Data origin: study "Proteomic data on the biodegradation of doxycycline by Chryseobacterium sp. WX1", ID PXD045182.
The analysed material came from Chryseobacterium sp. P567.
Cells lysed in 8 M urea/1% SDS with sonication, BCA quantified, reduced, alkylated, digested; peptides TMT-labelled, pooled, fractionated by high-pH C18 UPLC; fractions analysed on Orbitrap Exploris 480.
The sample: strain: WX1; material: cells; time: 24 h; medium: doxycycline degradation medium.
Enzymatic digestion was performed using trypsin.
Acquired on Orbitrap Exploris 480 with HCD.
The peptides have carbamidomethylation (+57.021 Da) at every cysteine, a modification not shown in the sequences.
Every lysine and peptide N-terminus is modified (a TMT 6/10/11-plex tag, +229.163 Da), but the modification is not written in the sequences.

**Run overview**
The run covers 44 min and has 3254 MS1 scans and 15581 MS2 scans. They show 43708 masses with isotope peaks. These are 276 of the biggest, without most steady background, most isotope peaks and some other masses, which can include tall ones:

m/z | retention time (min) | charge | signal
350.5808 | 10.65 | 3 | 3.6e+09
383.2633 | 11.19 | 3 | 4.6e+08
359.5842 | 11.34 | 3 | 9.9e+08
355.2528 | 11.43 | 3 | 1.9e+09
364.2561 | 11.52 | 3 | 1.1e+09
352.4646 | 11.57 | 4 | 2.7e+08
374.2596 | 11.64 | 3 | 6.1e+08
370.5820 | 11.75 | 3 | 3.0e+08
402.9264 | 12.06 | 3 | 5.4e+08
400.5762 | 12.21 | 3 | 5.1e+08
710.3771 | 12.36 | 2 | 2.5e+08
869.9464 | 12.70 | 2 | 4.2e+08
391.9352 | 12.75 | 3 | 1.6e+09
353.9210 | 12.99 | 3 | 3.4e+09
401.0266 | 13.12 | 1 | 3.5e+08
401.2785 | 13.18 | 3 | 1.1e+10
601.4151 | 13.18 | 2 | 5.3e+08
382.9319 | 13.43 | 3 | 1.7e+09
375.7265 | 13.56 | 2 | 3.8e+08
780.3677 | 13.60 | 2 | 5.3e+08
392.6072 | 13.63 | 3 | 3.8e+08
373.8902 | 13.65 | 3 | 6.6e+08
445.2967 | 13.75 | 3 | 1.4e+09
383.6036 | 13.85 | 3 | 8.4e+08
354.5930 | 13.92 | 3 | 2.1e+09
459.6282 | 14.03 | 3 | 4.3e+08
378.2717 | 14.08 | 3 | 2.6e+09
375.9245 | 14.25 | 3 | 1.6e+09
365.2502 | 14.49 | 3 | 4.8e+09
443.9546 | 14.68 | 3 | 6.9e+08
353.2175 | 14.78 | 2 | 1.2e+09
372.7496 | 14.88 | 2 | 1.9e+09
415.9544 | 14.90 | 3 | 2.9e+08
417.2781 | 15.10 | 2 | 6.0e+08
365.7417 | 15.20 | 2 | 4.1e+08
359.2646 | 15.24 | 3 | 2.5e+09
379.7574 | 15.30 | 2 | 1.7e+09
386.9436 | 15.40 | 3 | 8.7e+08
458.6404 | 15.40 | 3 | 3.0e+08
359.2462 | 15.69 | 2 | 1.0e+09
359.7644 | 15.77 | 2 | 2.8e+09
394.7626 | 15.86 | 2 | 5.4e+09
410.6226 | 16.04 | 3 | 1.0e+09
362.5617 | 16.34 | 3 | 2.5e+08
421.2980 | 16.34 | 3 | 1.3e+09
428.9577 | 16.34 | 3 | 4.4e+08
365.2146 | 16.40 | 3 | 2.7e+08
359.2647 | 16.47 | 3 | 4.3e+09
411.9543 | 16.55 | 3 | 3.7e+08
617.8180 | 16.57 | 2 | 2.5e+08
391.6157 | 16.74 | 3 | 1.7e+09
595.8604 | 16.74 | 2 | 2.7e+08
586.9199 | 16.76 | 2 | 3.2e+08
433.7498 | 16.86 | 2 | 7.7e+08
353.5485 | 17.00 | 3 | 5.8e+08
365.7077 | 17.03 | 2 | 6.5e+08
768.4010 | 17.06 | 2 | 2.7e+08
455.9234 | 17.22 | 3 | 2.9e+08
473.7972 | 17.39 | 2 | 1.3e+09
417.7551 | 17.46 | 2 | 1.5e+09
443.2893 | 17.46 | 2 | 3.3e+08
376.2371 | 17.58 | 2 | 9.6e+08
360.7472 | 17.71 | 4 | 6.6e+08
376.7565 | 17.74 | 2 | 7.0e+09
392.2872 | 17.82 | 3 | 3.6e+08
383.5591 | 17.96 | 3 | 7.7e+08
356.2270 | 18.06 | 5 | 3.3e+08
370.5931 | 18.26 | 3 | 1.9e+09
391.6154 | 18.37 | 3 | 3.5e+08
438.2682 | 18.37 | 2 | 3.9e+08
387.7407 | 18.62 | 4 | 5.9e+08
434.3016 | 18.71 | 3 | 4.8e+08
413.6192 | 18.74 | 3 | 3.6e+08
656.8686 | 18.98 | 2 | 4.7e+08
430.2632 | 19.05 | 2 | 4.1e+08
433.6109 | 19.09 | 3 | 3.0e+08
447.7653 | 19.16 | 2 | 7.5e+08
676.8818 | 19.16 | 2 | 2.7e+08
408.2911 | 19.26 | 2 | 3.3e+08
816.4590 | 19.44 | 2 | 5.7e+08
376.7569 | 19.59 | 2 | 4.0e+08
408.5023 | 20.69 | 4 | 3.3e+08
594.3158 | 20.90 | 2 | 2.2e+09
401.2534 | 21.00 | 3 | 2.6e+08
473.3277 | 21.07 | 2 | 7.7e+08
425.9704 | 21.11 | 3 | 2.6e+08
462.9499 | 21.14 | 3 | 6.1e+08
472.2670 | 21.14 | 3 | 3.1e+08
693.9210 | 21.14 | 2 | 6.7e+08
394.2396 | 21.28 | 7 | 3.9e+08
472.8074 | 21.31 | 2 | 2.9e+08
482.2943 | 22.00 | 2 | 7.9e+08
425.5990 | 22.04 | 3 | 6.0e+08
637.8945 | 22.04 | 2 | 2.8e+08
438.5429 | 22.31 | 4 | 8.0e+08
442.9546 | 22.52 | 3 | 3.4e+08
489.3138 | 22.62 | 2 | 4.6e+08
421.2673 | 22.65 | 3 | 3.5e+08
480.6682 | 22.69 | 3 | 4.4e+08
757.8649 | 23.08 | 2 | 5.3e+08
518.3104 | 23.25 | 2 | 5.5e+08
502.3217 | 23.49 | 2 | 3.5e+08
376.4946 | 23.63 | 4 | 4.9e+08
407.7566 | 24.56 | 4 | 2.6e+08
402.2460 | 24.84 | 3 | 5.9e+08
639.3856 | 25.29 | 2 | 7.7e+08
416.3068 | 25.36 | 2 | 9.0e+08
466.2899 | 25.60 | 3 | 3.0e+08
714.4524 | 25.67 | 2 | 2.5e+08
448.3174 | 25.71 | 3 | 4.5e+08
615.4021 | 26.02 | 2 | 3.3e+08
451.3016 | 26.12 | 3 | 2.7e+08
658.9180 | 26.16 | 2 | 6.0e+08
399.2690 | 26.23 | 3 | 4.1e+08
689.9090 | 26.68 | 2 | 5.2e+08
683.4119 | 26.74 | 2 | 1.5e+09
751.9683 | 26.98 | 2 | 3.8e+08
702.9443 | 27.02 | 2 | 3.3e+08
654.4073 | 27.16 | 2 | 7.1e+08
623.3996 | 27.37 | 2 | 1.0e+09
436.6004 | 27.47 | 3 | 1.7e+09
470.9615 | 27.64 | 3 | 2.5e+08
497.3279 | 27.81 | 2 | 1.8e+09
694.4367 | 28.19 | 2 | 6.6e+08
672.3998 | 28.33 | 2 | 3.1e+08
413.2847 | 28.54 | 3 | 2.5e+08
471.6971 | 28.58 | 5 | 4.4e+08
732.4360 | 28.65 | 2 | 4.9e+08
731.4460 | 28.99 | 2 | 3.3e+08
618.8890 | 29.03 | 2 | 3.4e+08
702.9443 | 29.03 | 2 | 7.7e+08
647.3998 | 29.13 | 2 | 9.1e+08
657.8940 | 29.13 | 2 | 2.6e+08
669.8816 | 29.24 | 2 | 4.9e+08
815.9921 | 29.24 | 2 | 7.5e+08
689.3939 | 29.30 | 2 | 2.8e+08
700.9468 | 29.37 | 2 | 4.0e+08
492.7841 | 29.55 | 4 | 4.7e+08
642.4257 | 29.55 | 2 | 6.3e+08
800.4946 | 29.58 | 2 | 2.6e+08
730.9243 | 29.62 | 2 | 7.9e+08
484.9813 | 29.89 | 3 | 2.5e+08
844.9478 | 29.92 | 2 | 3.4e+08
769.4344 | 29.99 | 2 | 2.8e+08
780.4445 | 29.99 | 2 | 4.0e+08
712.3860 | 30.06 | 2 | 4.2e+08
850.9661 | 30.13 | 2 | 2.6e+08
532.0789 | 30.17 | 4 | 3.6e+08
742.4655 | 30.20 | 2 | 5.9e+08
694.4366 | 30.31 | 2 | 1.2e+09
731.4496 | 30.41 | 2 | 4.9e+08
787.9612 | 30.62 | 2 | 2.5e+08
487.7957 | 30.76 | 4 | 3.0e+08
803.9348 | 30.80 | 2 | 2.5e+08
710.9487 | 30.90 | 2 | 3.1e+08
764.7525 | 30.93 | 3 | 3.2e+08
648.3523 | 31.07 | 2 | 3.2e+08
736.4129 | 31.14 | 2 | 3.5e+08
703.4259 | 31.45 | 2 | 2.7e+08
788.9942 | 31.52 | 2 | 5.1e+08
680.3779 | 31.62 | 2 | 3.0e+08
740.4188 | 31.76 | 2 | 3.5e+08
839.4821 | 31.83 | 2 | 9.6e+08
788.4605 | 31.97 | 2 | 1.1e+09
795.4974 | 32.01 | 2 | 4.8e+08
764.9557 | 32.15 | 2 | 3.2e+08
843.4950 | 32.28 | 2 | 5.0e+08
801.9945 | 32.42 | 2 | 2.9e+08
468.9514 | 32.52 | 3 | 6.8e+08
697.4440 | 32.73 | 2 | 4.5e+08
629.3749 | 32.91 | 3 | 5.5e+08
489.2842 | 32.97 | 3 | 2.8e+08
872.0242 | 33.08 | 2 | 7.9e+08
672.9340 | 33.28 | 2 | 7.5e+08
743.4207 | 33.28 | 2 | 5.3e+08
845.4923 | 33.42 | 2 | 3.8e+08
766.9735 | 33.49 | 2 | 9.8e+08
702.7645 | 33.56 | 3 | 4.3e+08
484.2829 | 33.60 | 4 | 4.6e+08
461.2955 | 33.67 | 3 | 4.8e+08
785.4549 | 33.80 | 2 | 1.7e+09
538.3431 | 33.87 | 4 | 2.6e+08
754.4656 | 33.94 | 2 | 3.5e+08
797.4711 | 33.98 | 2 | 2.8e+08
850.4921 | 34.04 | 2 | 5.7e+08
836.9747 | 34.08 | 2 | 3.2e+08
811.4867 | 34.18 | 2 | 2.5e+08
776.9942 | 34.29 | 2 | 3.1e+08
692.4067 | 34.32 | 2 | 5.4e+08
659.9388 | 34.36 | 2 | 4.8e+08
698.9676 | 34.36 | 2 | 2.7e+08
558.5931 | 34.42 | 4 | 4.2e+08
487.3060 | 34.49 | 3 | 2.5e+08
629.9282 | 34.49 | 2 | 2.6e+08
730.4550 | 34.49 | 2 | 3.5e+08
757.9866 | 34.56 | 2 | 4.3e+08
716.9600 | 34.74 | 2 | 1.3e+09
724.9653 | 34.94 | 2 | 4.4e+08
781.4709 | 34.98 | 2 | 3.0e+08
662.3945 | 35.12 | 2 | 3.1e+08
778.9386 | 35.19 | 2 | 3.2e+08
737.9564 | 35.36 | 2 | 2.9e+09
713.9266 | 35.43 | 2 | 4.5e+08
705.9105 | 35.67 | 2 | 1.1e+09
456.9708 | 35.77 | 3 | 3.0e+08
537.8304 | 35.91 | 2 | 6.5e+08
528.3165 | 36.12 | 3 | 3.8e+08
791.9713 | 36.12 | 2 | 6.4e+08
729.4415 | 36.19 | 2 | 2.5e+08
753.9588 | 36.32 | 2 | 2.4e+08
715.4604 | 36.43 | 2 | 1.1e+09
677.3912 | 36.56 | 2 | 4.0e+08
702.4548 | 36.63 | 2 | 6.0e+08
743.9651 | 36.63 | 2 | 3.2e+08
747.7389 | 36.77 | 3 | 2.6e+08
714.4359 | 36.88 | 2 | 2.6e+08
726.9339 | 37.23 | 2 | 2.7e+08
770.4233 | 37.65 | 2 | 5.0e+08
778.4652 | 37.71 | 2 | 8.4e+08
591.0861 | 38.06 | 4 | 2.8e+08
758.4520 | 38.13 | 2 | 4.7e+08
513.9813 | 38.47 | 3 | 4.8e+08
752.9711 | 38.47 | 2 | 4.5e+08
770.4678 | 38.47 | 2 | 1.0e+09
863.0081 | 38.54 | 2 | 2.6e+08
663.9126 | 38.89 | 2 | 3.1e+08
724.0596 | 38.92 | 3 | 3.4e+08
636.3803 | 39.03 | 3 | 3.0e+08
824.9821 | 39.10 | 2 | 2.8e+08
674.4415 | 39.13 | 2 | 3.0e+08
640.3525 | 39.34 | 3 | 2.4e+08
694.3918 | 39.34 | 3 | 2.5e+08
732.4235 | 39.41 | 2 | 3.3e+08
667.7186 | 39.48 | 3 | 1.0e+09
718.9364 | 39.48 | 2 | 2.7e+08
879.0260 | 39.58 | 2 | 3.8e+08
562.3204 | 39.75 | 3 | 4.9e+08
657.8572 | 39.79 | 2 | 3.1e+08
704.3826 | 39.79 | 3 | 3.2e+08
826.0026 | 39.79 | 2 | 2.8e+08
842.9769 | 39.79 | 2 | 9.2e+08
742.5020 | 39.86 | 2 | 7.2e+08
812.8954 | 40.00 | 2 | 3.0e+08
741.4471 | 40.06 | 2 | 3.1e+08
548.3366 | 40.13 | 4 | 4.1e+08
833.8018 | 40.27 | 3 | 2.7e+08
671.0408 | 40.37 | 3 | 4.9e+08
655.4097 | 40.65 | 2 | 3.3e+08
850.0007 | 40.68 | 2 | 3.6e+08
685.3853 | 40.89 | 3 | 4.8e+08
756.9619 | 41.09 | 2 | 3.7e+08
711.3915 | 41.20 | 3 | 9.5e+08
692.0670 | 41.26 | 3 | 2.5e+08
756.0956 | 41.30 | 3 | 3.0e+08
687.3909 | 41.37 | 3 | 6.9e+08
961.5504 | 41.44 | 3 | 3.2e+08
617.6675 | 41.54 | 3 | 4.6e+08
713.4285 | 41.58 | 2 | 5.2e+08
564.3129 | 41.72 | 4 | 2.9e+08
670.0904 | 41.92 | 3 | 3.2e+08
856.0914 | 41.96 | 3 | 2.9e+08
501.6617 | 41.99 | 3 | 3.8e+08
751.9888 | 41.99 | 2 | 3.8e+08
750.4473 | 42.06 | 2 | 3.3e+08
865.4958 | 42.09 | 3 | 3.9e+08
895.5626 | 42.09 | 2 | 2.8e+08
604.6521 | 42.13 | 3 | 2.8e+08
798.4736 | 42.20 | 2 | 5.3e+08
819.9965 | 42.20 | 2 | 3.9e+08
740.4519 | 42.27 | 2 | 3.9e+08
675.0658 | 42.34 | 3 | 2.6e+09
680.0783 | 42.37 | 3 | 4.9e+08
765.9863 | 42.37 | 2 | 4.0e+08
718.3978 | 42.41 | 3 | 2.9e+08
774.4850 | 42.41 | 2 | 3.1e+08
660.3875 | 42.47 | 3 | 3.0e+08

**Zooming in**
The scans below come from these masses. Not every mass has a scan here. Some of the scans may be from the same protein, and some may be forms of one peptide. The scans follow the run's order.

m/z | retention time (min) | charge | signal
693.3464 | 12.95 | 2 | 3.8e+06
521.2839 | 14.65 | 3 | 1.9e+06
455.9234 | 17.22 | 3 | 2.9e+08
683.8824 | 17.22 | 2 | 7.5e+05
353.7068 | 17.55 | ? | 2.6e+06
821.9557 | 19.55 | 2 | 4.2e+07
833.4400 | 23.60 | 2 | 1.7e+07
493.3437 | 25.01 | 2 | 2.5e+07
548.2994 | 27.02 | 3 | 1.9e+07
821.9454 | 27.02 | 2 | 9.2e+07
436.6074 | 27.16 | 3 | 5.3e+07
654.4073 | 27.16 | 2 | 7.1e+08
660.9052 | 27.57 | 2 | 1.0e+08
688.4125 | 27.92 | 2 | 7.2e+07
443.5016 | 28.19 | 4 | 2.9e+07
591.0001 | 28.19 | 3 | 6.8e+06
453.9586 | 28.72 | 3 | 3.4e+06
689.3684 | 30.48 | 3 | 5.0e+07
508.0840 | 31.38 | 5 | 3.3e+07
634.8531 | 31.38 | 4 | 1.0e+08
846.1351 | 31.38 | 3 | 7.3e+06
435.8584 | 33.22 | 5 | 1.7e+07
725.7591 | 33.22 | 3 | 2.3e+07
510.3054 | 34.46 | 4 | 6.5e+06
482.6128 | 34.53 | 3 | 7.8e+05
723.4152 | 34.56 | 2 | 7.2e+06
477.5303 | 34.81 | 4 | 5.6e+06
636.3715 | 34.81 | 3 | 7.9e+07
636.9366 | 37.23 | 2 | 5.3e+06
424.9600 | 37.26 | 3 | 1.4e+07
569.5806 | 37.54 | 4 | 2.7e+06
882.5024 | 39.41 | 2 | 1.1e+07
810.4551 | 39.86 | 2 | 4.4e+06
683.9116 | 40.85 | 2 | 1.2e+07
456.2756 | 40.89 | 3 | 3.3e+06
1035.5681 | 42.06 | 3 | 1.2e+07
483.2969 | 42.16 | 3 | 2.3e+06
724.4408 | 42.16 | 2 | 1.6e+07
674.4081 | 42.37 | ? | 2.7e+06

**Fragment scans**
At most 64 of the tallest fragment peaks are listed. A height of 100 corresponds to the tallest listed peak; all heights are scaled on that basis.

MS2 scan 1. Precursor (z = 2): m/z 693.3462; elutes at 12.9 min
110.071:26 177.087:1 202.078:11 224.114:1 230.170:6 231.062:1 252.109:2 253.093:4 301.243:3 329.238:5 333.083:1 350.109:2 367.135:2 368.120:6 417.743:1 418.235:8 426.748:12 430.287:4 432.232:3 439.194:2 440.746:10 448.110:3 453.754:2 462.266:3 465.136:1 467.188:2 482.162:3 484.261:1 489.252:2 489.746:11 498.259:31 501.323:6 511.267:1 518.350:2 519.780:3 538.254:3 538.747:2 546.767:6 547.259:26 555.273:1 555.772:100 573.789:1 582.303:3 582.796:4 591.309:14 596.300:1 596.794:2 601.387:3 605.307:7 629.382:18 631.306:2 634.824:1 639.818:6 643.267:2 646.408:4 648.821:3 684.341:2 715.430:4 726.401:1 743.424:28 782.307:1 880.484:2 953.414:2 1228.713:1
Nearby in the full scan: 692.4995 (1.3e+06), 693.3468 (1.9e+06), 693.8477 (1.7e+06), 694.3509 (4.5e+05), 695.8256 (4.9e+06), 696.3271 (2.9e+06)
Fragment ions: 177.087 [y2], 643.267 [y6], 329.238 [b1], 430.287 [b2], 501.323 [b3], 629.382 [b4], 743.424 [b5], 880.484 [b6], 440.746 [b6^2+], 498.259 [b7^2+], 555.772 [b8^2+], 605.307 [b9^2+], 648.821 [b10^2+], 726.401 [b5-NH3], 432.232 [b6-NH3^2+], 489.252 [b7-H2O^2+], 489.746 [b7-NH3^2+], 546.767 [b8-H2O^2+], 547.259 [b8-NH3^2+], 596.300 [b9-H2O^2+], 596.794 [b9-NH3^2+], 639.818 [b10-H2O^2+], 301.243 [a1], 601.387 [a4], 715.430 [a5], 684.341 [precursor-H2O^2+], 224.114 [internal NH-CO], 231.062 [internal DD], 252.109 [internal NH], 253.093 [internal HD], 367.135 [internal NHD], 368.120 [internal HDD], 467.188 [internal HDDV], 482.162 [internal NHDD], 110.071 [Imm-H], 230.170 [intact tag]
Suggested sequence: VTAQNHDDVSA
Probability: 99%
Other possibilities: none

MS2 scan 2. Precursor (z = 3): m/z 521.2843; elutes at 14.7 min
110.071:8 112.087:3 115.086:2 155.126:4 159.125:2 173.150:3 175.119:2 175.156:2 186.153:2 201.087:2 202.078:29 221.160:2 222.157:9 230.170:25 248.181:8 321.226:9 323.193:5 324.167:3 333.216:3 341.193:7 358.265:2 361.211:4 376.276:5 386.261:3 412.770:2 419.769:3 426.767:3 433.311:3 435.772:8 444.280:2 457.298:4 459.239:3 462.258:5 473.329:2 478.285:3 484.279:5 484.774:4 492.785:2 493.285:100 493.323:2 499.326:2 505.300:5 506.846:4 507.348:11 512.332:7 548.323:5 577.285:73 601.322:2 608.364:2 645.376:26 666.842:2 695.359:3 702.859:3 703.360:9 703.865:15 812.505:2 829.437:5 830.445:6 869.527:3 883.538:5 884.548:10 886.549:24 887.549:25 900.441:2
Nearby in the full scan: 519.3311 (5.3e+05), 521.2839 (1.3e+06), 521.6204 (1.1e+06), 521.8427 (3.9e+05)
Fragment ions: 548.323 [y3], 645.376 [y4], 323.193 [y4^2+], 493.285 [y7^2+], 601.322 [y9^2+], 361.211 [b1], 462.258 [b2], 577.285 [b3], 459.239 [b6^2+], 484.279 [y7-H2O^2+], 484.774 [y7-NH3^2+], 900.441 [b6-NH3], 333.216 [a1], 341.193 [internal PSR], 112.087 [Imm-R-NH3], 230.170 [intact tag]
Suggested sequence: MTDPSRPGKD
Probability: 95%
Other possibilities: none

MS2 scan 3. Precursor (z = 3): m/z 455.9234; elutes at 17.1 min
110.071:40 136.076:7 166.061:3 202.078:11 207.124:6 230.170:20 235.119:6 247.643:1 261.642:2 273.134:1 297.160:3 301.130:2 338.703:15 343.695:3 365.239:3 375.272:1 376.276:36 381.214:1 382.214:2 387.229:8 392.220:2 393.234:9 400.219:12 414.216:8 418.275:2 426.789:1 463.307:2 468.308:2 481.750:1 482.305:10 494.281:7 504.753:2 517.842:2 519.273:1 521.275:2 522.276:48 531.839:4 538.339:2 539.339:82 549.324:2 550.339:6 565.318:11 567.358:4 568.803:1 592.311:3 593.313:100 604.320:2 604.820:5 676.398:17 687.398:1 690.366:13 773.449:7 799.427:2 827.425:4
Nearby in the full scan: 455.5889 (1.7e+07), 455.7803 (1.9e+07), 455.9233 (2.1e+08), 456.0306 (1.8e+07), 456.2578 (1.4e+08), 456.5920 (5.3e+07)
Fragment ions: 376.276 [y1], 539.339 [y2], 676.398 [y3], 338.703 [y3^2+], 773.449 [y4], 387.229 [y4^2+], 393.234 [b1], 522.276 [b2], 593.313 [b3], 690.366 [b4], 827.425 [b5], 414.216 [b5^2+], 365.239 [a1], 494.281 [a2], 565.318 [a3], 799.427 [a5], 207.124 [internal PH-CO], 235.119 [internal PH], 273.134 [internal HY-CO], 301.130 [internal HY], 110.071 [Imm-H], 136.076 [Imm-Y], 230.170 [intact tag]
Suggested sequence: YEAPHYK
Probability: 99%
Other possibilities: none

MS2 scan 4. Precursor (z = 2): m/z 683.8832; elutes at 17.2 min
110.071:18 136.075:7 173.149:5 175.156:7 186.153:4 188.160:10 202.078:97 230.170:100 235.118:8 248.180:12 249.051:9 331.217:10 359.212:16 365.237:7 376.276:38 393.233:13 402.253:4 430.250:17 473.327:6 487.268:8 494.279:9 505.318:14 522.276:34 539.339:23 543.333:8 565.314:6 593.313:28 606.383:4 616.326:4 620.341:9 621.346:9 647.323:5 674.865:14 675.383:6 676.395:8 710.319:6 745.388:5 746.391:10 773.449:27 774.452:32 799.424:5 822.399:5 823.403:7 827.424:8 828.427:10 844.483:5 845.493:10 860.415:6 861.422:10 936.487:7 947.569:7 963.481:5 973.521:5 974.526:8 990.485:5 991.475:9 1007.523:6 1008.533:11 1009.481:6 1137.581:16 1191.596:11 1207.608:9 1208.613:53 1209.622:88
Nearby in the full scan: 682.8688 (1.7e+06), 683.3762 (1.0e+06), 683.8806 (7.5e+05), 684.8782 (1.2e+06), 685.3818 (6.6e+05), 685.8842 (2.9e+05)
Fragment ions: 376.276 [y1], 539.339 [y2], 676.395 [y3], 773.449 [y4], 844.483 [y5], 973.521 [y6], 487.268 [y6^2+], 393.233 [b1], 522.276 [b2], 593.313 [b3], 827.424 [b5], 990.485 [b6], 365.237 [a1], 494.279 [a2], 565.314 [a3], 799.424 [a5], 674.865 [precursor-NH3^2+], 110.071 [Imm-H], 136.075 [Imm-Y], 230.170 [intact tag], 774.452 [y4 isotope], 828.427 [b5 isotope], 845.493 [y5 isotope], 974.526 [y6 isotope]
Suggested sequence: YEAPHYK as its M+1 isotope
Probability: 99%
Other possibilities: none

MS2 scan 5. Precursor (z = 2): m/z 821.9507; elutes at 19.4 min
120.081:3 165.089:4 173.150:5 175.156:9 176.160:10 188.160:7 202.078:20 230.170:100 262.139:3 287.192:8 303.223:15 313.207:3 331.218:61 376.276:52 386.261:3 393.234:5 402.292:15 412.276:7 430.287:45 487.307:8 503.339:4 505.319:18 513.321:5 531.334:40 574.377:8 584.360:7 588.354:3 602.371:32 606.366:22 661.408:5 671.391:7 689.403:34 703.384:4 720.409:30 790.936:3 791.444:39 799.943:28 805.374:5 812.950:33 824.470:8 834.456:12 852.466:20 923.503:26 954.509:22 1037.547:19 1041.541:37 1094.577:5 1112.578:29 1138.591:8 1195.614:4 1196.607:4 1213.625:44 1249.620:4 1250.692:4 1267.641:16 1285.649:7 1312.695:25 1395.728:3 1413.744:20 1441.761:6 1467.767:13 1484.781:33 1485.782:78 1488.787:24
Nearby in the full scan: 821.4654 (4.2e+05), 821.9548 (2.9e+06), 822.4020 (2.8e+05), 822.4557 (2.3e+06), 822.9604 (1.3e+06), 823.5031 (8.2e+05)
Fragment ions: 376.276 [y1], 505.319 [y2], 606.366 [y3], 720.409 [y4], 791.444 [y5], 954.509 [y6], 1041.541 [y7], 1112.578 [y8], 1213.625 [y9], 1312.695 [y10], 331.218 [b1], 430.287 [b2], 531.334 [b3], 602.371 [b4], 689.403 [b5], 852.466 [b6], 923.503 [b7], 1037.547 [b8], 1138.591 [b9], 1267.641 [b10], 487.307 [y2-H2O], 588.354 [y3-H2O], 703.384 [y4-NH3], 1094.577 [y8-H2O], 1195.614 [y9-H2O], 1196.607 [y9-NH3], 412.276 [b2-H2O], 513.321 [b3-H2O], 584.360 [b4-H2O], 671.391 [b5-H2O], 834.456 [b6-H2O], 1249.620 [b10-H2O], 303.223 [a1], 402.292 [a2], 503.339 [a3], 574.377 [a4], 661.408 [a5], 824.470 [a6], 812.950 [precursor-H2O^2+], 230.170 [intact tag]
Suggested sequence: TVTASYANTEK
Probability: 90%
Other possibilities: none

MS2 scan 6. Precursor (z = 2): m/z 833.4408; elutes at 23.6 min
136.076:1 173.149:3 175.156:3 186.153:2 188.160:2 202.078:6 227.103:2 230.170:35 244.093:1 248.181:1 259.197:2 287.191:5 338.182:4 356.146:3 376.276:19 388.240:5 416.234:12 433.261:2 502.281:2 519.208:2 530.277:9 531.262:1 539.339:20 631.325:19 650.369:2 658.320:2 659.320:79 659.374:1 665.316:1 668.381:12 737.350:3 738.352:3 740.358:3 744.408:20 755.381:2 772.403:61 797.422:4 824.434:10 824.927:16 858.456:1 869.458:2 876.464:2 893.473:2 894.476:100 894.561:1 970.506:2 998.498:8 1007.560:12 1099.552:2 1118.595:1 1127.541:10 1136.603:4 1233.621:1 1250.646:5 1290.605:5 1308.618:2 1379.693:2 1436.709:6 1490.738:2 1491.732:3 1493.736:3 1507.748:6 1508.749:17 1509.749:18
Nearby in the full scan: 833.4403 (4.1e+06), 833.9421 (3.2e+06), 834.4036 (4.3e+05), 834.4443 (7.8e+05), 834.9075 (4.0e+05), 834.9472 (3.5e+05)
Fragment ions: 376.276 [y1], 539.339 [y2], 668.381 [y3], 797.422 [y4], 894.476 [y5], 1007.560 [y6], 1136.603 [y7], 1250.646 [y8], 1379.693 [y9], 287.191 [b1], 416.234 [b2], 530.277 [b3], 659.320 [b4], 772.403 [b5], 869.458 [b6], 998.498 [b7], 1127.541 [b8], 1290.605 [b9], 650.369 [y3-H2O], 876.464 [y5-H2O], 1118.595 [y7-H2O], 1233.621 [y8-NH3], 755.381 [b5-NH3], 259.197 [a1], 388.240 [a2], 502.281 [a3], 631.325 [a4], 744.408 [a5], 970.506 [a7], 1099.552 [a8], 824.434 [precursor-H2O^2+], 824.927 [precursor-NH3^2+], 227.103 [internal PE], 244.093 [internal EN], 356.146 [internal PEE], 519.208 [internal PEEY], 136.076 [Imm-Y], 230.170 [intact tag]
Suggested sequence: GENEIPEEYK
Probability: 99%
Other possibilities: none

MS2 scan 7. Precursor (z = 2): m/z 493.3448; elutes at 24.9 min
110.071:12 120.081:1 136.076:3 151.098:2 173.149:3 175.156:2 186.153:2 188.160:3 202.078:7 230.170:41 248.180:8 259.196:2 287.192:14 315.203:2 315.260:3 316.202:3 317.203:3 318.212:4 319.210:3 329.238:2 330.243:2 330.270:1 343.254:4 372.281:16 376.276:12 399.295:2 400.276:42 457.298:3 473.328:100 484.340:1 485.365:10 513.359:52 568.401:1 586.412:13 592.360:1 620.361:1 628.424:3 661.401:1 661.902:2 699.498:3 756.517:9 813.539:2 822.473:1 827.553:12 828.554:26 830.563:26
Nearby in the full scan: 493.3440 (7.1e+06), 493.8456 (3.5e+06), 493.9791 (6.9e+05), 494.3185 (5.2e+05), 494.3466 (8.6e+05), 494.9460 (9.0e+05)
Fragment ions: no assignments
Suggested sequence: unassigned

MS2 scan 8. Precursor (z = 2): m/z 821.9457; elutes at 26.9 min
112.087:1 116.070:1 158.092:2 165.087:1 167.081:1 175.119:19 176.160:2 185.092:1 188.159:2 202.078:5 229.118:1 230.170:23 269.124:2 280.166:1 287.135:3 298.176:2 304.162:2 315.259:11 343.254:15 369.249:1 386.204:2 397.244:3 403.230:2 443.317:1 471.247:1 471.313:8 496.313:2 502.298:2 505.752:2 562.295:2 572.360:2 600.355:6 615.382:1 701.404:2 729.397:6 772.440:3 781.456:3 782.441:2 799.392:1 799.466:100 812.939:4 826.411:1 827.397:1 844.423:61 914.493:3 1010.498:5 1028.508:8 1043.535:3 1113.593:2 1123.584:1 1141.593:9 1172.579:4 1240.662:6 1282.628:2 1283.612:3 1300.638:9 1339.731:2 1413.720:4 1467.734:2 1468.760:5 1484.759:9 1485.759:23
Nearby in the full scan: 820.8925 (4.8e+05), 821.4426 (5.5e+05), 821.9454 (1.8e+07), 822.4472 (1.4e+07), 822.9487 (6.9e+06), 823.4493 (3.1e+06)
Fragment ions: 175.119 [y1], 304.162 [y2], 403.230 [y3], 502.298 [y4], 615.382 [y5], 799.466 [y7], 914.493 [y8], 1043.535 [y9], 1172.579 [y10], 1300.638 [y11], 343.254 [b1], 471.313 [b2], 600.355 [b3], 729.397 [b4], 844.423 [b5], 1028.508 [b7], 1141.593 [b8], 1240.662 [b9], 1339.731 [b10], 1468.760 [b11], 158.092 [y1-NH3], 287.135 [y2-NH3], 386.204 [y3-NH3], 781.456 [y7-H2O], 782.441 [y7-NH3], 1282.628 [y11-H2O], 1283.612 [y11-NH3], 826.411 [b5-H2O], 827.397 [b5-NH3], 1010.498 [b7-H2O], 1123.584 [b8-H2O], 315.259 [a1], 443.317 [a2], 572.360 [a3], 701.404 [a4], 1113.593 [a8], 812.939 [precursor-H2O^2+], 167.081 [internal PS-H2O], 185.092 [internal PS], 229.118 [internal VE], 280.166 [internal PSL-H2O], 298.176 [internal PSL], 397.244 [internal PSLV], 496.313 [internal PSLVV], 112.087 [Imm-R-NH3], 230.170 [intact tag]
Suggested sequence: IQEEDPSLVVER
Probability: 99%
Other possibilities: none

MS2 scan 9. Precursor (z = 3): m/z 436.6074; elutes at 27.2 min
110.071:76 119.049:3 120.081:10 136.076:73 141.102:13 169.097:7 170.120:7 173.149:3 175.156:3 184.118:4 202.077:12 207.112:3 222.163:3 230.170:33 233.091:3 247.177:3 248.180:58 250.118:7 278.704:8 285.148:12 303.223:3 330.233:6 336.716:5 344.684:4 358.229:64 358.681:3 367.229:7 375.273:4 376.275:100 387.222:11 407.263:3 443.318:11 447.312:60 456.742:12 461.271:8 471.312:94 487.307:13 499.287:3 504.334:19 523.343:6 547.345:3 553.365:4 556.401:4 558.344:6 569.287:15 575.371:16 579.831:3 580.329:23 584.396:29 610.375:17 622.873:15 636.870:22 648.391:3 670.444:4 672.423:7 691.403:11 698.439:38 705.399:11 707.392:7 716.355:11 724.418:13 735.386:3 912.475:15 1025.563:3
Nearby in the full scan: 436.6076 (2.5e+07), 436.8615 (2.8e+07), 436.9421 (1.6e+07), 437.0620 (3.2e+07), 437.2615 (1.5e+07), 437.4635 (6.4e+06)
Fragment ions: 376.275 [y1], 447.312 [y2], 610.375 [y3], 724.418 [y4], 358.229 [b1], 471.312 [b2], 584.396 [b3], 698.439 [b4], 707.392 [y4-NH3], 330.233 [a1], 443.318 [a2], 556.401 [a3], 670.444 [a4], 136.076 [Imm-Y], 230.170 [intact tag]
Suggested sequence: QLINYAK
Probability: 95%
Other possibilities: none

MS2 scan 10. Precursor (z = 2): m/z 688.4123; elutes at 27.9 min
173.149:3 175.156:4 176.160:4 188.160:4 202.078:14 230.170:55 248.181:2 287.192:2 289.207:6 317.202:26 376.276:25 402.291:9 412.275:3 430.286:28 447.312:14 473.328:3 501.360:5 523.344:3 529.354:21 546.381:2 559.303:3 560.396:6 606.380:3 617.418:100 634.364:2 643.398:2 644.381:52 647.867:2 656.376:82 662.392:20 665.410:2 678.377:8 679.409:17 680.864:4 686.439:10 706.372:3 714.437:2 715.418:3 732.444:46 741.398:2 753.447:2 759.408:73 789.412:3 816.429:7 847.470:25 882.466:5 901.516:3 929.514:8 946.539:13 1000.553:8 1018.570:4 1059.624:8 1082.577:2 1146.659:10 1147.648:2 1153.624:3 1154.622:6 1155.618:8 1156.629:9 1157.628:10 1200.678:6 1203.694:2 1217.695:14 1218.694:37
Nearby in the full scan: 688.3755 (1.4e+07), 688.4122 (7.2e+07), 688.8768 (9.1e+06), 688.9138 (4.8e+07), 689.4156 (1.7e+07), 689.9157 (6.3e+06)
Fragment ions: 376.276 [y1], 447.312 [y2], 560.396 [y3], 617.418 [y4], 732.444 [y5], 847.470 [y6], 946.539 [y7], 1059.624 [y8], 317.202 [b1], 430.286 [b2], 529.354 [b3], 644.381 [b4], 759.408 [b5], 816.429 [b6], 929.514 [b7], 1000.553 [b8], 715.418 [y5-NH3], 412.275 [b2-H2O], 741.398 [b5-H2O], 289.207 [a1], 402.291 [a2], 501.360 [a3], 901.516 [a7], 679.409 [precursor-H2O^2+], 230.170 [intact tag]
Suggested sequence: SLVDN[Deamidated]GLAK
Probability: 99%
Other possibilities: none

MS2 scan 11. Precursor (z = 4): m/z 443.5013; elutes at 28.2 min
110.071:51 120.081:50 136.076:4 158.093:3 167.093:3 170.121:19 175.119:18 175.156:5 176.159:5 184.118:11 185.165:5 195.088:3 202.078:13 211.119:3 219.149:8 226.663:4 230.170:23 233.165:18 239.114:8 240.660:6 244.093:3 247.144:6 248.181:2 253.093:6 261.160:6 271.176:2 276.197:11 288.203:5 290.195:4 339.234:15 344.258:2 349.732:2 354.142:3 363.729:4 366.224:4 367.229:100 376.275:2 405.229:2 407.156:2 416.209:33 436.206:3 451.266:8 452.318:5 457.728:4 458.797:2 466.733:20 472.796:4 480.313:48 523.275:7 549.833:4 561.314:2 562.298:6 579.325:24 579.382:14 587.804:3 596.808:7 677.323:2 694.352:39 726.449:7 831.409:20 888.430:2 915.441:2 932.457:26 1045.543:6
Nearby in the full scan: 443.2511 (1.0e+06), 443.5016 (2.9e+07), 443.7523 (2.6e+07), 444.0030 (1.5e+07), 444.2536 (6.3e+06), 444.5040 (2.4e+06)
Fragment ions: 175.119 [y1], 288.203 [y2], 451.266 [y3], 579.325 [y4], 694.352 [y5], 831.409 [y6], 416.209 [y6^2+], 932.457 [y7], 466.733 [y7^2+], 1045.543 [y8], 523.275 [y8^2+], 596.808 [y9^2+], 367.229 [b1], 184.118 [b1^2+], 480.313 [b2], 240.660 [b2^2+], 579.382 [b3], 290.195 [b3^2+], 726.449 [b4], 363.729 [b4^2+], 158.093 [y1-NH3], 271.176 [y2-NH3], 561.314 [y4-H2O], 562.298 [y4-NH3], 677.323 [y5-NH3], 457.728 [y7-H2O^2+], 587.804 [y9-H2O^2+], 339.234 [a1], 452.318 [a2], 211.119 [internal TH-CO], 219.149 [internal VF-CO], 233.165 [internal FL-CO], 239.114 [internal TH], 244.093 [internal DQ], 247.144 [internal VF], 253.093 [internal HD], 261.160 [internal FL], 354.142 [internal THD], 407.156 [internal DQY], 110.071 [Imm-H], 120.081 [Imm-F], 136.076 [Imm-Y], 230.170 [intact tag]
Suggested sequence: HLVFLTHDQYLR
Probability: 99%
Other possibilities: none

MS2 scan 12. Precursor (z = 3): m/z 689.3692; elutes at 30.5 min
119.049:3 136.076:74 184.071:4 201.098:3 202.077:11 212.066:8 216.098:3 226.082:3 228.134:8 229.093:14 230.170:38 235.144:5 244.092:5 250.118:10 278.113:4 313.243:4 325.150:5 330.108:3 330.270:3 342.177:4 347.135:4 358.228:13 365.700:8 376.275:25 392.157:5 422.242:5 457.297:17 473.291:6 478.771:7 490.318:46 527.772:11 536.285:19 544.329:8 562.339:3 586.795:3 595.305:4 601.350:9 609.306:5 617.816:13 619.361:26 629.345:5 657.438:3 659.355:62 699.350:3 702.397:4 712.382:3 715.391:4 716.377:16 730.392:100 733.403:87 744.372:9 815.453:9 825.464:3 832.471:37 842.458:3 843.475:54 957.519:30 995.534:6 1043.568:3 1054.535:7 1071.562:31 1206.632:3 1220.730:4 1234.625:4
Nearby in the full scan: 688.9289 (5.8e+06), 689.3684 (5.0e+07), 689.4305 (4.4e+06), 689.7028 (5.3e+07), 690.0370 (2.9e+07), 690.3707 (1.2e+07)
Fragment ions: 376.275 [y1], 490.318 [y2], 619.361 [y3], 733.403 [y4], 832.471 [y5], 995.534 [y6], 358.228 [b1], 457.297 [b2], 544.329 [b3], 659.355 [b4], 730.392 [b5], 843.475 [b6], 957.519 [b7], 1071.562 [b8], 1234.625 [b9], 473.291 [y2-NH3], 601.350 [y3-H2O], 715.391 [y4-H2O], 716.377 [y4-NH3], 712.382 [b5-H2O], 825.464 [b6-H2O], 1054.535 [b8-NH3], 702.397 [a5], 1043.568 [a8], 1206.632 [a9], 201.098 [internal NN-CO], 216.098 [internal NE-CO], 226.082 [internal NE-H2O], 228.134 [internal LN], 229.093 [internal NN], 244.092 [internal NE], 250.118 [internal NY-CO], 278.113 [internal NY], 342.177 [internal LNN], 392.157 [internal NNY], 136.076 [Imm-Y], 230.170 [intact tag]
Suggested sequence: QVSDALNNYVNENK
Probability: 99%
Other possibilities: none

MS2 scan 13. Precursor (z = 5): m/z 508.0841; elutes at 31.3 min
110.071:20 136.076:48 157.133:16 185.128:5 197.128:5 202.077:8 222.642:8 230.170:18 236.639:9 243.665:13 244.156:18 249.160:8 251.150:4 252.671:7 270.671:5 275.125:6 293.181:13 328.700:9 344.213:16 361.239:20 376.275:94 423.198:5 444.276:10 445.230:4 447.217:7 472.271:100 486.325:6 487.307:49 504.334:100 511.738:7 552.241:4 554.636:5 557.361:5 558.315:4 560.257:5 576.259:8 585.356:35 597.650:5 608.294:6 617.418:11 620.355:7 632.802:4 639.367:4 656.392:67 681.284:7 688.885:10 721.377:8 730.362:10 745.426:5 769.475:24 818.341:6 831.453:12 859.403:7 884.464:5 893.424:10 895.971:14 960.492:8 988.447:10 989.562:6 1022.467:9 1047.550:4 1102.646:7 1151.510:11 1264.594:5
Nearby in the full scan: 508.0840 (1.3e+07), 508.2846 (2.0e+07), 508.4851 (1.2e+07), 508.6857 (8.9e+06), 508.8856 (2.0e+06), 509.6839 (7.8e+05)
Fragment ions: 376.275 [y1], 504.334 [y2], 252.671 [y2^2+], 617.418 [y3], 1047.550 [y7], 884.464 [y13^2+], 344.213 [b1], 472.271 [b2], 585.356 [b3], 656.392 [b4], 769.475 [b5], 989.562 [b7], 1102.646 [b8], 620.355 [b9^2+], 688.885 [b10^2+], 745.426 [b11^2+], 831.453 [b13^2+], 554.636 [b13^3+], 895.971 [b14^2+], 597.650 [b14^3+], 960.492 [b15^2+], 486.325 [y2-H2O], 487.307 [y2-NH3], 244.156 [y2-NH3^2+], 639.367 [b4-NH3], 444.276 [a2], 557.361 [a3], 157.133 [internal LA-CO], 185.128 [internal LA], 251.150 [internal IH], 275.125 [internal HH], 423.198 [internal HLGD], 445.230 [internal GIHH], 110.071 [Imm-H], 136.076 [Imm-Y], 230.170 [intact tag]
Suggested sequence: NQLAIYGIHHLGDEEIQK
Probability: 99%
Other possibilities: none

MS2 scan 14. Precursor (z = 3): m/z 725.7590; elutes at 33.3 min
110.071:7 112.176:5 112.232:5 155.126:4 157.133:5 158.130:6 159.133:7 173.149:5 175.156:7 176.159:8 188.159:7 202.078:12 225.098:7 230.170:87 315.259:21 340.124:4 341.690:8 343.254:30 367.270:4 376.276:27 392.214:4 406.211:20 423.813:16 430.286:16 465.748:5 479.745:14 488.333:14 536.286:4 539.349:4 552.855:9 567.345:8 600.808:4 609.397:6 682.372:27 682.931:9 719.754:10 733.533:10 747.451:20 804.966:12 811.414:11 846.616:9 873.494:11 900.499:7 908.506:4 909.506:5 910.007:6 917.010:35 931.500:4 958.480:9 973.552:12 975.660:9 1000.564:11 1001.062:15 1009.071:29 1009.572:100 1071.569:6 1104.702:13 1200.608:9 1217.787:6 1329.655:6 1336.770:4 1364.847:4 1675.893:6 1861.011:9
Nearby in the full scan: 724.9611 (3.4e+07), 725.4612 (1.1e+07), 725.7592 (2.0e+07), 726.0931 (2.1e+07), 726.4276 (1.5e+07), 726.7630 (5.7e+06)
Fragment ions: 376.276 [y1], 733.533 [y2], 367.270 [y2^2+], 846.616 [y3], 423.813 [y3^2+], 975.660 [y4], 488.333 [y4^2+], 1104.702 [y5], 552.855 [y5^2+], 1217.787 [y6], 609.397 [y6^2+], 1364.847 [y7], 682.931 [y7^2+], 747.451 [y8^2+], 804.966 [y9^2+], 873.494 [y10^2+], 917.010 [y11^2+], 343.254 [b1], 430.286 [b2], 567.345 [b3], 682.372 [b4], 341.690 [b4^2+], 811.414 [b5], 406.211 [b5^2+], 958.480 [b6], 479.745 [b6^2+], 1071.569 [b7], 536.286 [b7^2+], 1200.608 [b8], 600.808 [b8^2+], 1329.655 [b9], 900.499 [b11^2+], 908.506 [y11-NH3^2+], 315.259 [a1], 539.349 [a3], 719.754 [precursor-H2O^3+], 225.098 [internal SH], 340.124 [internal SHD], 110.071 [Imm-H], 230.170 [intact tag]
Suggested sequence: ISHDEFLEELKK
Probability: 99%
Other possibilities: none

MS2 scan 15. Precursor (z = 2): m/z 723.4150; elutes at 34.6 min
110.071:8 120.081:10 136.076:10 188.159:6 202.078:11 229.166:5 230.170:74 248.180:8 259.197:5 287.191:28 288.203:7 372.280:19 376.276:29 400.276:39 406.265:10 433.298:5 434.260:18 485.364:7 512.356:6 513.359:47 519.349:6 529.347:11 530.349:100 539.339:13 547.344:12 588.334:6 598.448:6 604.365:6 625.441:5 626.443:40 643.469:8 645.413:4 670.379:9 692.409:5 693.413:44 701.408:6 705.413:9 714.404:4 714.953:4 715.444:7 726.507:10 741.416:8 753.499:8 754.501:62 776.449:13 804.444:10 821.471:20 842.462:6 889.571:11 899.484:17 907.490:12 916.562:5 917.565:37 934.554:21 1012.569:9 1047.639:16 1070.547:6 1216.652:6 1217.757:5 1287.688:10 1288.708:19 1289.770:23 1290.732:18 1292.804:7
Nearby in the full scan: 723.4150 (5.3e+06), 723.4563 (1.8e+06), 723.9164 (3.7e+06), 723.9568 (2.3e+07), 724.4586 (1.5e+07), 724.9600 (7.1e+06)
Fragment ions: 376.276 [y1], 539.339 [y2], 670.379 [y3], 741.416 [y4], 842.462 [y5], 899.484 [y6], 1012.569 [y7], 287.191 [b1], 434.260 [b2], 547.344 [b3], 604.365 [b4], 705.413 [b5], 776.449 [b6], 907.490 [b7], 1070.547 [b8], 259.197 [a1], 406.265 [a2], 519.349 [a3], 714.404 [precursor-H2O^2+], 120.081 [Imm-F], 136.076 [Imm-Y], 230.170 [intact tag]
Suggested sequence: GFLGTAMYK
Probability: 99%
Other possibilities: none

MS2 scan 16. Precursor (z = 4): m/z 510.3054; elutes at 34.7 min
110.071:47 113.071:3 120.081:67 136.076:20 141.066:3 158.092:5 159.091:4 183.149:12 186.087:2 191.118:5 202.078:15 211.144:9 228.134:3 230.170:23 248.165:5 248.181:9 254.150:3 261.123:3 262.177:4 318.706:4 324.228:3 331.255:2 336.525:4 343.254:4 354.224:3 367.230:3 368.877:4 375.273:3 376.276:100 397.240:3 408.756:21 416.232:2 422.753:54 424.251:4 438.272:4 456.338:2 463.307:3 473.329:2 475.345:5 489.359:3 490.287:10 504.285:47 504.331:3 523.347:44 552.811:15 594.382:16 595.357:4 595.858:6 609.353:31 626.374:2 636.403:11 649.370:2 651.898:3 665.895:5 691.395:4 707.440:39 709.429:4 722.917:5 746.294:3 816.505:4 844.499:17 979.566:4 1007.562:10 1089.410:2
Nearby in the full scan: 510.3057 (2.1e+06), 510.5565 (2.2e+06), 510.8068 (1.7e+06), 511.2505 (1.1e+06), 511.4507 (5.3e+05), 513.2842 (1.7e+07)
Fragment ions: 376.276 [y1], 523.347 [y2], 262.177 [y2^2+], 594.382 [y3], 367.230 [b1], 424.251 [b2], 636.403 [b4], 318.706 [b4^2+], 707.440 [b5], 354.224 [b5^2+], 844.499 [b6], 422.753 [b6^2+], 1007.562 [b7], 504.285 [b7^2+], 336.525 [b7^3+], 552.811 [b8^2+], 368.877 [b8^3+], 609.353 [b9^2+], 665.895 [b10^2+], 722.917 [b11^2+], 691.395 [y4-NH3], 816.505 [a6], 979.566 [a7], 158.092 [internal NA-CO], 183.149 [internal PL-CO], 186.087 [internal NA], 211.144 [internal PL], 228.134 [internal LN], 261.123 [internal YP], 324.228 [internal PLL], 438.272 [internal PLLN], 110.071 [Imm-H], 120.081 [Imm-F], 136.076 [Imm-Y], 230.170 [intact tag]
Suggested sequence: HGVLAHYPLLNAFK
Probability: 99%
Other possibilities: none

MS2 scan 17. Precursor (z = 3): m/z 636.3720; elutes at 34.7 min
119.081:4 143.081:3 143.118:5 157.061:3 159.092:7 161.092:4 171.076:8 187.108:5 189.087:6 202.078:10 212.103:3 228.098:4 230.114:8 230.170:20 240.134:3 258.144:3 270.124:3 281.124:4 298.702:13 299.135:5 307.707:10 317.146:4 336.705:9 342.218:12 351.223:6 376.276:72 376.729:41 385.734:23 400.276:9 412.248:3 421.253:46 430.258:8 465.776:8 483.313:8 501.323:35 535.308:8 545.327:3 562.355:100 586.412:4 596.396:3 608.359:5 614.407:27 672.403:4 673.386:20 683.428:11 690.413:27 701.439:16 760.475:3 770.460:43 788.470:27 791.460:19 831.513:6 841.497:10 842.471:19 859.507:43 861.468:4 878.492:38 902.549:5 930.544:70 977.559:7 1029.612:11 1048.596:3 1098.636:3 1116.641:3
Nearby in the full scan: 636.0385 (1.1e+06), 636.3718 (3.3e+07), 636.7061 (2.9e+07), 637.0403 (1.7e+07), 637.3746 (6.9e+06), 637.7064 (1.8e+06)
Fragment ions: 376.276 [y1], 562.355 [y2], 690.413 [y3], 791.460 [y4], 878.492 [y5], 977.559 [y6], 1048.596 [y7], 400.276 [b2], 501.323 [b3], 614.407 [b4], 701.439 [b5], 788.470 [b6], 859.507 [b7], 930.544 [b8], 1029.612 [b9], 1116.641 [b10], 545.327 [y2-NH3], 672.403 [y3-H2O], 673.386 [y3-NH3], 861.468 [y5-NH3], 483.313 [b3-H2O], 596.396 [b4-H2O], 683.428 [b5-H2O], 770.460 [b6-H2O], 841.497 [b7-H2O], 1098.636 [b10-H2O], 586.412 [a4], 760.475 [a6], 831.513 [a7], 902.549 [a8], 143.081 [internal AA], 161.092 [internal ST-CO], 171.076 [internal ST-H2O], 187.108 [internal VS], 189.087 [internal ST], 212.103 [internal TQ-H2O], 230.114 [internal TQ], 240.134 [internal AVS-H2O], 258.144 [internal AVS], 299.135 [internal STQ-H2O], 317.146 [internal STQ], 159.092 [Imm-W], 230.170 [intact tag]
Suggested sequence: GITISSAAVSTQWK
Probability: 99%
Other possibilities: none

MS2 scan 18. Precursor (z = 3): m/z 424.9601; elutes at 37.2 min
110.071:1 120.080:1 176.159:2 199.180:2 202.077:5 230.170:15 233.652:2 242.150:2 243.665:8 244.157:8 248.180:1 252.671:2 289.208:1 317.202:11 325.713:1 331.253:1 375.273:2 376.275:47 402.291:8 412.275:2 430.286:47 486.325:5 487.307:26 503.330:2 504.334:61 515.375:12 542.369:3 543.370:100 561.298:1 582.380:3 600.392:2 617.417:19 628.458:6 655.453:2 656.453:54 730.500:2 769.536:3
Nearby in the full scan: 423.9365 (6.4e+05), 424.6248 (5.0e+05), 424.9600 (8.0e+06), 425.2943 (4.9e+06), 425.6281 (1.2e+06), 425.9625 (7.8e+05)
Fragment ions: 376.275 [y1], 504.334 [y2], 252.671 [y2^2+], 617.417 [y3], 730.500 [y4], 317.202 [b1], 430.286 [b2], 543.370 [b3], 656.453 [b4], 769.536 [b5], 486.325 [y2-H2O], 487.307 [y2-NH3], 244.157 [y2-NH3^2+], 600.392 [y3-NH3], 412.275 [b2-H2O], 289.208 [a1], 402.291 [a2], 515.375 [a3], 628.458 [a4], 242.150 [internal LQ], 230.170 [intact tag]
Suggested sequence: SLLLLQK
Probability: 99%
Other possibilities: none

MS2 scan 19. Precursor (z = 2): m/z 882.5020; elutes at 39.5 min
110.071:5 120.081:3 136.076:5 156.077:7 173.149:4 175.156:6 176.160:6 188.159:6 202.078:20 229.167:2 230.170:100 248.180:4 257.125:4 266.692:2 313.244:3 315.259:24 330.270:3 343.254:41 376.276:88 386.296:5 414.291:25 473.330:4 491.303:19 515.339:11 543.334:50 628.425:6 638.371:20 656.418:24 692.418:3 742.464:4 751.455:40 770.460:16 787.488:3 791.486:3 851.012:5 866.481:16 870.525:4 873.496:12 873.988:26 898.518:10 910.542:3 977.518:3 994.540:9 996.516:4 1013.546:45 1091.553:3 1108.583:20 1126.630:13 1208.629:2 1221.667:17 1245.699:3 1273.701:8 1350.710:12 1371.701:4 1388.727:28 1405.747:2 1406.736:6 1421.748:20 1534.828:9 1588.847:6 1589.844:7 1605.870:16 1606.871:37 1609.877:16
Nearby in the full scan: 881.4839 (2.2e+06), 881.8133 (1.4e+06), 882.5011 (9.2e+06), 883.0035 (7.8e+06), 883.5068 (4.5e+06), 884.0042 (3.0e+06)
Fragment ions: 376.276 [y1], 491.303 [y2], 638.371 [y3], 751.455 [y4], 866.481 [y5], 994.540 [y6], 1108.583 [y7], 1221.667 [y8], 1350.710 [y9], 1421.748 [y10], 343.254 [b1], 414.291 [b2], 543.334 [b3], 656.418 [b4], 770.460 [b5], 898.518 [b6], 1013.546 [b7], 1126.630 [b8], 1273.701 [b9], 1388.727 [b10], 977.518 [y6-NH3], 1091.553 [y7-NH3], 996.516 [b7-NH3], 1371.701 [b10-NH3], 315.259 [a1], 386.296 [a2], 515.339 [a3], 628.425 [a4], 742.464 [a5], 870.525 [a6], 1245.699 [a9], 873.496 [precursor-H2O^2+], 873.988 [precursor-NH3^2+], 120.081 [Imm-F], 230.170 [intact tag]
Suggested sequence: LAELNQDLFDK
Probability: 99%
Other possibilities: none

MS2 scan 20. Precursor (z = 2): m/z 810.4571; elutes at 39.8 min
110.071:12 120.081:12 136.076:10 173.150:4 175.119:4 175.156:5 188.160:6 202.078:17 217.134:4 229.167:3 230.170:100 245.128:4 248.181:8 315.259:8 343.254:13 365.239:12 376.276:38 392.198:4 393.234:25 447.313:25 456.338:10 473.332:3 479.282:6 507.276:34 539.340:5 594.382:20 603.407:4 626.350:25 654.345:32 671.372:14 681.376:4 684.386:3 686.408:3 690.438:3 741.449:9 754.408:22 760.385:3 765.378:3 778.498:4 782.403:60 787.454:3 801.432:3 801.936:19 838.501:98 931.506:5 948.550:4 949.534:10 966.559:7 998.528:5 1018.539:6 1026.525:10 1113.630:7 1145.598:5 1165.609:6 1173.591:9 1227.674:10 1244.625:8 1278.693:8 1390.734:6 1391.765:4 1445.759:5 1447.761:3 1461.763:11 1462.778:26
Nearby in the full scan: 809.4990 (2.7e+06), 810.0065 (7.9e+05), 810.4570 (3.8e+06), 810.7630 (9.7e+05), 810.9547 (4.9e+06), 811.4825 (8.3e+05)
Fragment ions: 376.276 [y1], 447.313 [y2], 594.382 [y3], 741.449 [y4], 838.501 [y5], 966.559 [y6], 1113.630 [y7], 1227.674 [y8], 393.234 [b1], 507.276 [b2], 654.345 [b3], 782.403 [b4], 1026.525 [b6], 1173.591 [b7], 1244.625 [b8], 949.534 [y6-NH3], 765.378 [b4-NH3], 365.239 [a1], 479.282 [a2], 626.350 [a3], 754.408 [a4], 998.528 [a6], 1145.598 [a7], 801.936 [precursor-NH3^2+], 217.134 [internal PF-CO], 245.128 [internal PF], 392.198 [internal PFF], 120.081 [Imm-F], 136.076 [Imm-Y], 230.170 [intact tag]
Suggested sequence: YNFQPFFAK
Probability: 90%
Other possibilities: none

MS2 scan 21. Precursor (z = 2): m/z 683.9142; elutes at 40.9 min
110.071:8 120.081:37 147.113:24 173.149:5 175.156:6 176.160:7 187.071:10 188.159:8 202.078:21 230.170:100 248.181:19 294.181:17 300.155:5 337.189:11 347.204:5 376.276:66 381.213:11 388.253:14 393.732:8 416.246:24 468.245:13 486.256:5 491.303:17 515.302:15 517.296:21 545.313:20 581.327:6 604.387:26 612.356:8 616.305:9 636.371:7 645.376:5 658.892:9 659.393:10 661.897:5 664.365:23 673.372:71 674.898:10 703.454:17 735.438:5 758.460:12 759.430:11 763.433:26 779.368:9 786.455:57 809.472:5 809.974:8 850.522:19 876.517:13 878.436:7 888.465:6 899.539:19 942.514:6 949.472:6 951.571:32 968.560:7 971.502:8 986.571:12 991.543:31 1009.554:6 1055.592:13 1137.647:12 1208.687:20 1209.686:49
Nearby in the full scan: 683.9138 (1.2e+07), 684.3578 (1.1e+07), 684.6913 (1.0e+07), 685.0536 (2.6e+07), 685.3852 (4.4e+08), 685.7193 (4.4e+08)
Fragment ions: 376.276 [y1], 491.303 [y2], 604.387 [y3], 703.454 [y4], 850.522 [y5], 951.571 [y6], 416.246 [b1], 517.296 [b2], 664.365 [b3], 763.433 [b4], 876.517 [b5], 991.543 [b6], 388.253 [a1], 636.371 [a3], 735.438 [a4], 674.898 [precursor-H2O^2+], 120.081 [Imm-F], 230.170 [intact tag]
Suggested sequence: WTFVLDK
Probability: 90%
Other possibilities: none

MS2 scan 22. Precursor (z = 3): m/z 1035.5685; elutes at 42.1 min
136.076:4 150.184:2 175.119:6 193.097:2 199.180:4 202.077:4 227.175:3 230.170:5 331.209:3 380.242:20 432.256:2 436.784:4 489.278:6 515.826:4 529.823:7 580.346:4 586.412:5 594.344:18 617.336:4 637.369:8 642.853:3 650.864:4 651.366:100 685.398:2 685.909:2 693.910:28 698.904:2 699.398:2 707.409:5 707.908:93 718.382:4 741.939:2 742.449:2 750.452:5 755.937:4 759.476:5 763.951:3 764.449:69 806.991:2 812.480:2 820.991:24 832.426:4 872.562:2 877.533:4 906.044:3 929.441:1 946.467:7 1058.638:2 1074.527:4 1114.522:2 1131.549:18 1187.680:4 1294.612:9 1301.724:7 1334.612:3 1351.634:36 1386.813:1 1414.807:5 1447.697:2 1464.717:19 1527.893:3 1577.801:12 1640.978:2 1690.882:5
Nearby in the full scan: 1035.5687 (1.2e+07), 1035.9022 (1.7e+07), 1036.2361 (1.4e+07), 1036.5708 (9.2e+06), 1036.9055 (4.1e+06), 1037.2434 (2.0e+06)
Fragment ions: 175.119 [y1], 331.209 [y3], 432.256 [y4], 489.278 [y5], 617.336 [y6], 718.382 [y7], 832.426 [y8], 946.467 [y9], 1074.527 [y10], 1131.549 [y11], 1294.612 [y12], 1351.634 [y13], 1464.717 [y14], 1577.801 [y15], 1690.882 [y16], 759.476 [b3], 380.242 [b3^2+], 872.562 [b4], 436.784 [b4^2+], 1058.638 [b5], 529.823 [b5^2+], 1187.680 [b6], 594.344 [b6^2+], 1301.724 [b7], 651.366 [b7^2+], 1414.807 [b8], 707.908 [b8^2+], 1527.893 [b9], 764.449 [b9^2+], 1640.978 [b10], 820.991 [b10^2+], 877.533 [b11^2+], 906.044 [b12^2+], 929.441 [y9-NH3], 1114.522 [y11-NH3], 1334.612 [y13-NH3], 1447.697 [y14-NH3], 742.449 [b3-NH3], 642.853 [b7-NH3^2+], 698.904 [b8-H2O^2+], 699.398 [b8-NH3^2+], 755.937 [b9-NH3^2+], 812.480 [b10-NH3^2+], 1386.813 [a8], 199.180 [internal II-CO], 227.175 [internal II], 136.076 [Imm-Y], 230.170 [intact tag]
Suggested sequence: GKDLWENIIILGYGQNNTQGTGVR
Probability: 99%
Other possibilities: none

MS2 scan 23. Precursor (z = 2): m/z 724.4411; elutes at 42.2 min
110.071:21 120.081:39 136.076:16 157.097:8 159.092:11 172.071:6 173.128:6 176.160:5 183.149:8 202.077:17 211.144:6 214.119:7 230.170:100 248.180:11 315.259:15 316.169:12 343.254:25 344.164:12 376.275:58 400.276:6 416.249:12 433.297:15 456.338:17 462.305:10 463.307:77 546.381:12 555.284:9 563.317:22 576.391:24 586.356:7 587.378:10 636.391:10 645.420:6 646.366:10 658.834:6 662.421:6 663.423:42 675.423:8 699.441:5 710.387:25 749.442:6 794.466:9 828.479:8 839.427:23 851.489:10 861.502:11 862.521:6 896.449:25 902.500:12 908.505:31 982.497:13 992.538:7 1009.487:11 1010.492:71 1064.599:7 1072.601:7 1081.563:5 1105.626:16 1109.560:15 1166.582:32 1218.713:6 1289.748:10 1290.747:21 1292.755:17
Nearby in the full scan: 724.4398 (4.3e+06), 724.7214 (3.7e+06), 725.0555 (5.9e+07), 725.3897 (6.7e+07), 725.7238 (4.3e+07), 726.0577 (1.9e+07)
Fragment ions: 376.275 [y1], 433.297 [y2], 546.381 [y3], 675.423 [y4], 861.502 [y5], 992.538 [y6], 1105.626 [y7], 343.254 [b1], 456.338 [b2], 587.378 [b3], 902.500 [b5], 1072.601 [b7], 315.259 [a1], 159.092 [Imm-W], 230.170 [intact tag]
Suggested sequence: LLMWEIGK
Probability: 99%
Other possibilities: none

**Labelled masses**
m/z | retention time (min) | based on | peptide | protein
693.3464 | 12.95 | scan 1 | VTAQNHDDVSA | Trigger factor (A0A411DK03)
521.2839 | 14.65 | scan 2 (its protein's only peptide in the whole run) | MTDPSRPGKD | DUF1579 domain-containing protein (A0A411DS50) (rests on one peptide)
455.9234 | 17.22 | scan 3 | YEAPHYK | Trigger factor (A0A411DK03)
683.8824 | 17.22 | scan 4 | YEAPHYK as its M+1 isotope | Trigger factor (A0A411DK03)
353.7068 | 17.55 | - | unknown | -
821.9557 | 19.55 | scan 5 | TVTASYANTEK | TolC family protein (A0A411DQF6)
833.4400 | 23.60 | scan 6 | GENEIPEEYK | NADP-dependent glyceraldehyde-3-phosphate dehydrogenase (A0A411DMF2)
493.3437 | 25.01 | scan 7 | unknown | -
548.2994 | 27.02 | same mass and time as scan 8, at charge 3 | IQEEDPSLVVER | fusA
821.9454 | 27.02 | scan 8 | IQEEDPSLVVER | fusA
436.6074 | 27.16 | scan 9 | QLINYAK | Trigger factor (A0A411DK03)
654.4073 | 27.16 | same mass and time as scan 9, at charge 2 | QLINYAK | Trigger factor (A0A411DK03)
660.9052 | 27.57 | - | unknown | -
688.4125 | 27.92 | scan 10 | SLVDN[Deamidated]GLAK | TolC family protein (A0A411DQF6)
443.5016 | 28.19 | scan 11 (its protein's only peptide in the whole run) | HLVFLTHDQYLR | Xylanase (A0A411DTA3) (rests on one peptide)
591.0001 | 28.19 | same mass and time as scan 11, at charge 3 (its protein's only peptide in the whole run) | HLVFLTHDQYLR | Xylanase (A0A411DTA3) (rests on one peptide)
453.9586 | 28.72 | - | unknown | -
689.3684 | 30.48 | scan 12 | QVSDALNNYVNENK | Trigger factor (A0A411DK03)
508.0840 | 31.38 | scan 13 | NQLAIYGIHHLGDEEIQK | Trigger factor (A0A411DK03)
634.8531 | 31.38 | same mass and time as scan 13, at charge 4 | NQLAIYGIHHLGDEEIQK | Trigger factor (A0A411DK03)
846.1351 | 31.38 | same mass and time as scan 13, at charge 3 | NQLAIYGIHHLGDEEIQK | Trigger factor (A0A411DK03)
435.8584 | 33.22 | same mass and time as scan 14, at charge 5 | ISHDEFLEELKK | Trigger factor (A0A411DK03)
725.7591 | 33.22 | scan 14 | ISHDEFLEELKK | Trigger factor (A0A411DK03)
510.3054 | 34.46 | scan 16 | HGVLAHYPLLNAFK | NADP-dependent glyceraldehyde-3-phosphate dehydrogenase (A0A411DMF2)
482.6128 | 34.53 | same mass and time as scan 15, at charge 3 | GFLGTAMYK | DUF3078 domain-containing protein (A0AAD0Z1H8)
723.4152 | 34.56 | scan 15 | GFLGTAMYK | DUF3078 domain-containing protein (A0AAD0Z1H8)
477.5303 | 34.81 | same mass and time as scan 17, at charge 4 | GITISSAAVSTQWK | fusA
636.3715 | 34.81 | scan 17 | GITISSAAVSTQWK | fusA
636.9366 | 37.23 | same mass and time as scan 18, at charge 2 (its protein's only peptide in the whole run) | SLLLLQK | Lipoprotein (A0A411DKS1) (rests on one peptide)
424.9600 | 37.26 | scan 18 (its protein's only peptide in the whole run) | SLLLLQK | Lipoprotein (A0A411DKS1) (rests on one peptide)
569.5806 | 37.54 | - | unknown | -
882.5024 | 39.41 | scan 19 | LAELNQDLFDK | Trigger factor (A0A411DK03)
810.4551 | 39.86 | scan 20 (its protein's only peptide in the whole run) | YNFQPFFAK | purF (rests on one peptide)
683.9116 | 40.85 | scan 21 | WTFVLDK | DUF3078 domain-containing protein (A0AAD0Z1H8)
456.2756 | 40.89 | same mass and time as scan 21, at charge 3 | WTFVLDK | DUF3078 domain-containing protein (A0AAD0Z1H8)
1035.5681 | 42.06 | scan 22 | GKDLWENIIILGYGQNNTQGTGVR | DUF3078 domain-containing protein (A0AAD0Z1H8)
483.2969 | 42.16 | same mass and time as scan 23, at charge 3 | LLMWEIGK | NADP-dependent glyceraldehyde-3-phosphate dehydrogenase (A0A411DMF2)
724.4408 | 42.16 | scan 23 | LLMWEIGK | NADP-dependent glyceraldehyde-3-phosphate dehydrogenase (A0A411DMF2)
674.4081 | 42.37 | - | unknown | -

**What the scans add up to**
- Scans 1, 3, 4, 9, 12, 13, 14 and 19: 7 peptides of Trigger factor (EU348_05580, A0A411DK03, Chryseobacterium indologenes). These scans cover residues 3-13, 31-37, 70-83, 124-130, 253-263, 377-394 and 433-444 of its 444 residues.
- Scans 5 and 10: 2 peptides of TolC family protein (EU348_15825, A0A411DQF6, Chryseobacterium indologenes). These scans cover residues 168-178 and 185-193 of its 450 residues.
- Scans 6, 16 and 23: 3 peptides of NADP-dependent glyceraldehyde-3-phosphate dehydrogenase (EU348_10230, A0A411DMF2, Chryseobacterium indologenes). These scans cover residues 16-25, 125-132 and 217-230 of its 543 residues.
- Scans 8 and 17: 2 peptides of Elongation factor G (fusA, A0A411DPR5, Chryseobacterium indologenes). These scans cover residues 106-119 and 480-491 of its 737 residues.
- Scans 15, 21 and 22: 3 peptides of DUF3078 domain-containing protein (EG352_15645, A0AAD0Z1H8, Chryseobacterium indologenes). These scans cover residues 75-98, 179-185 and 207-215 of its 307 residues.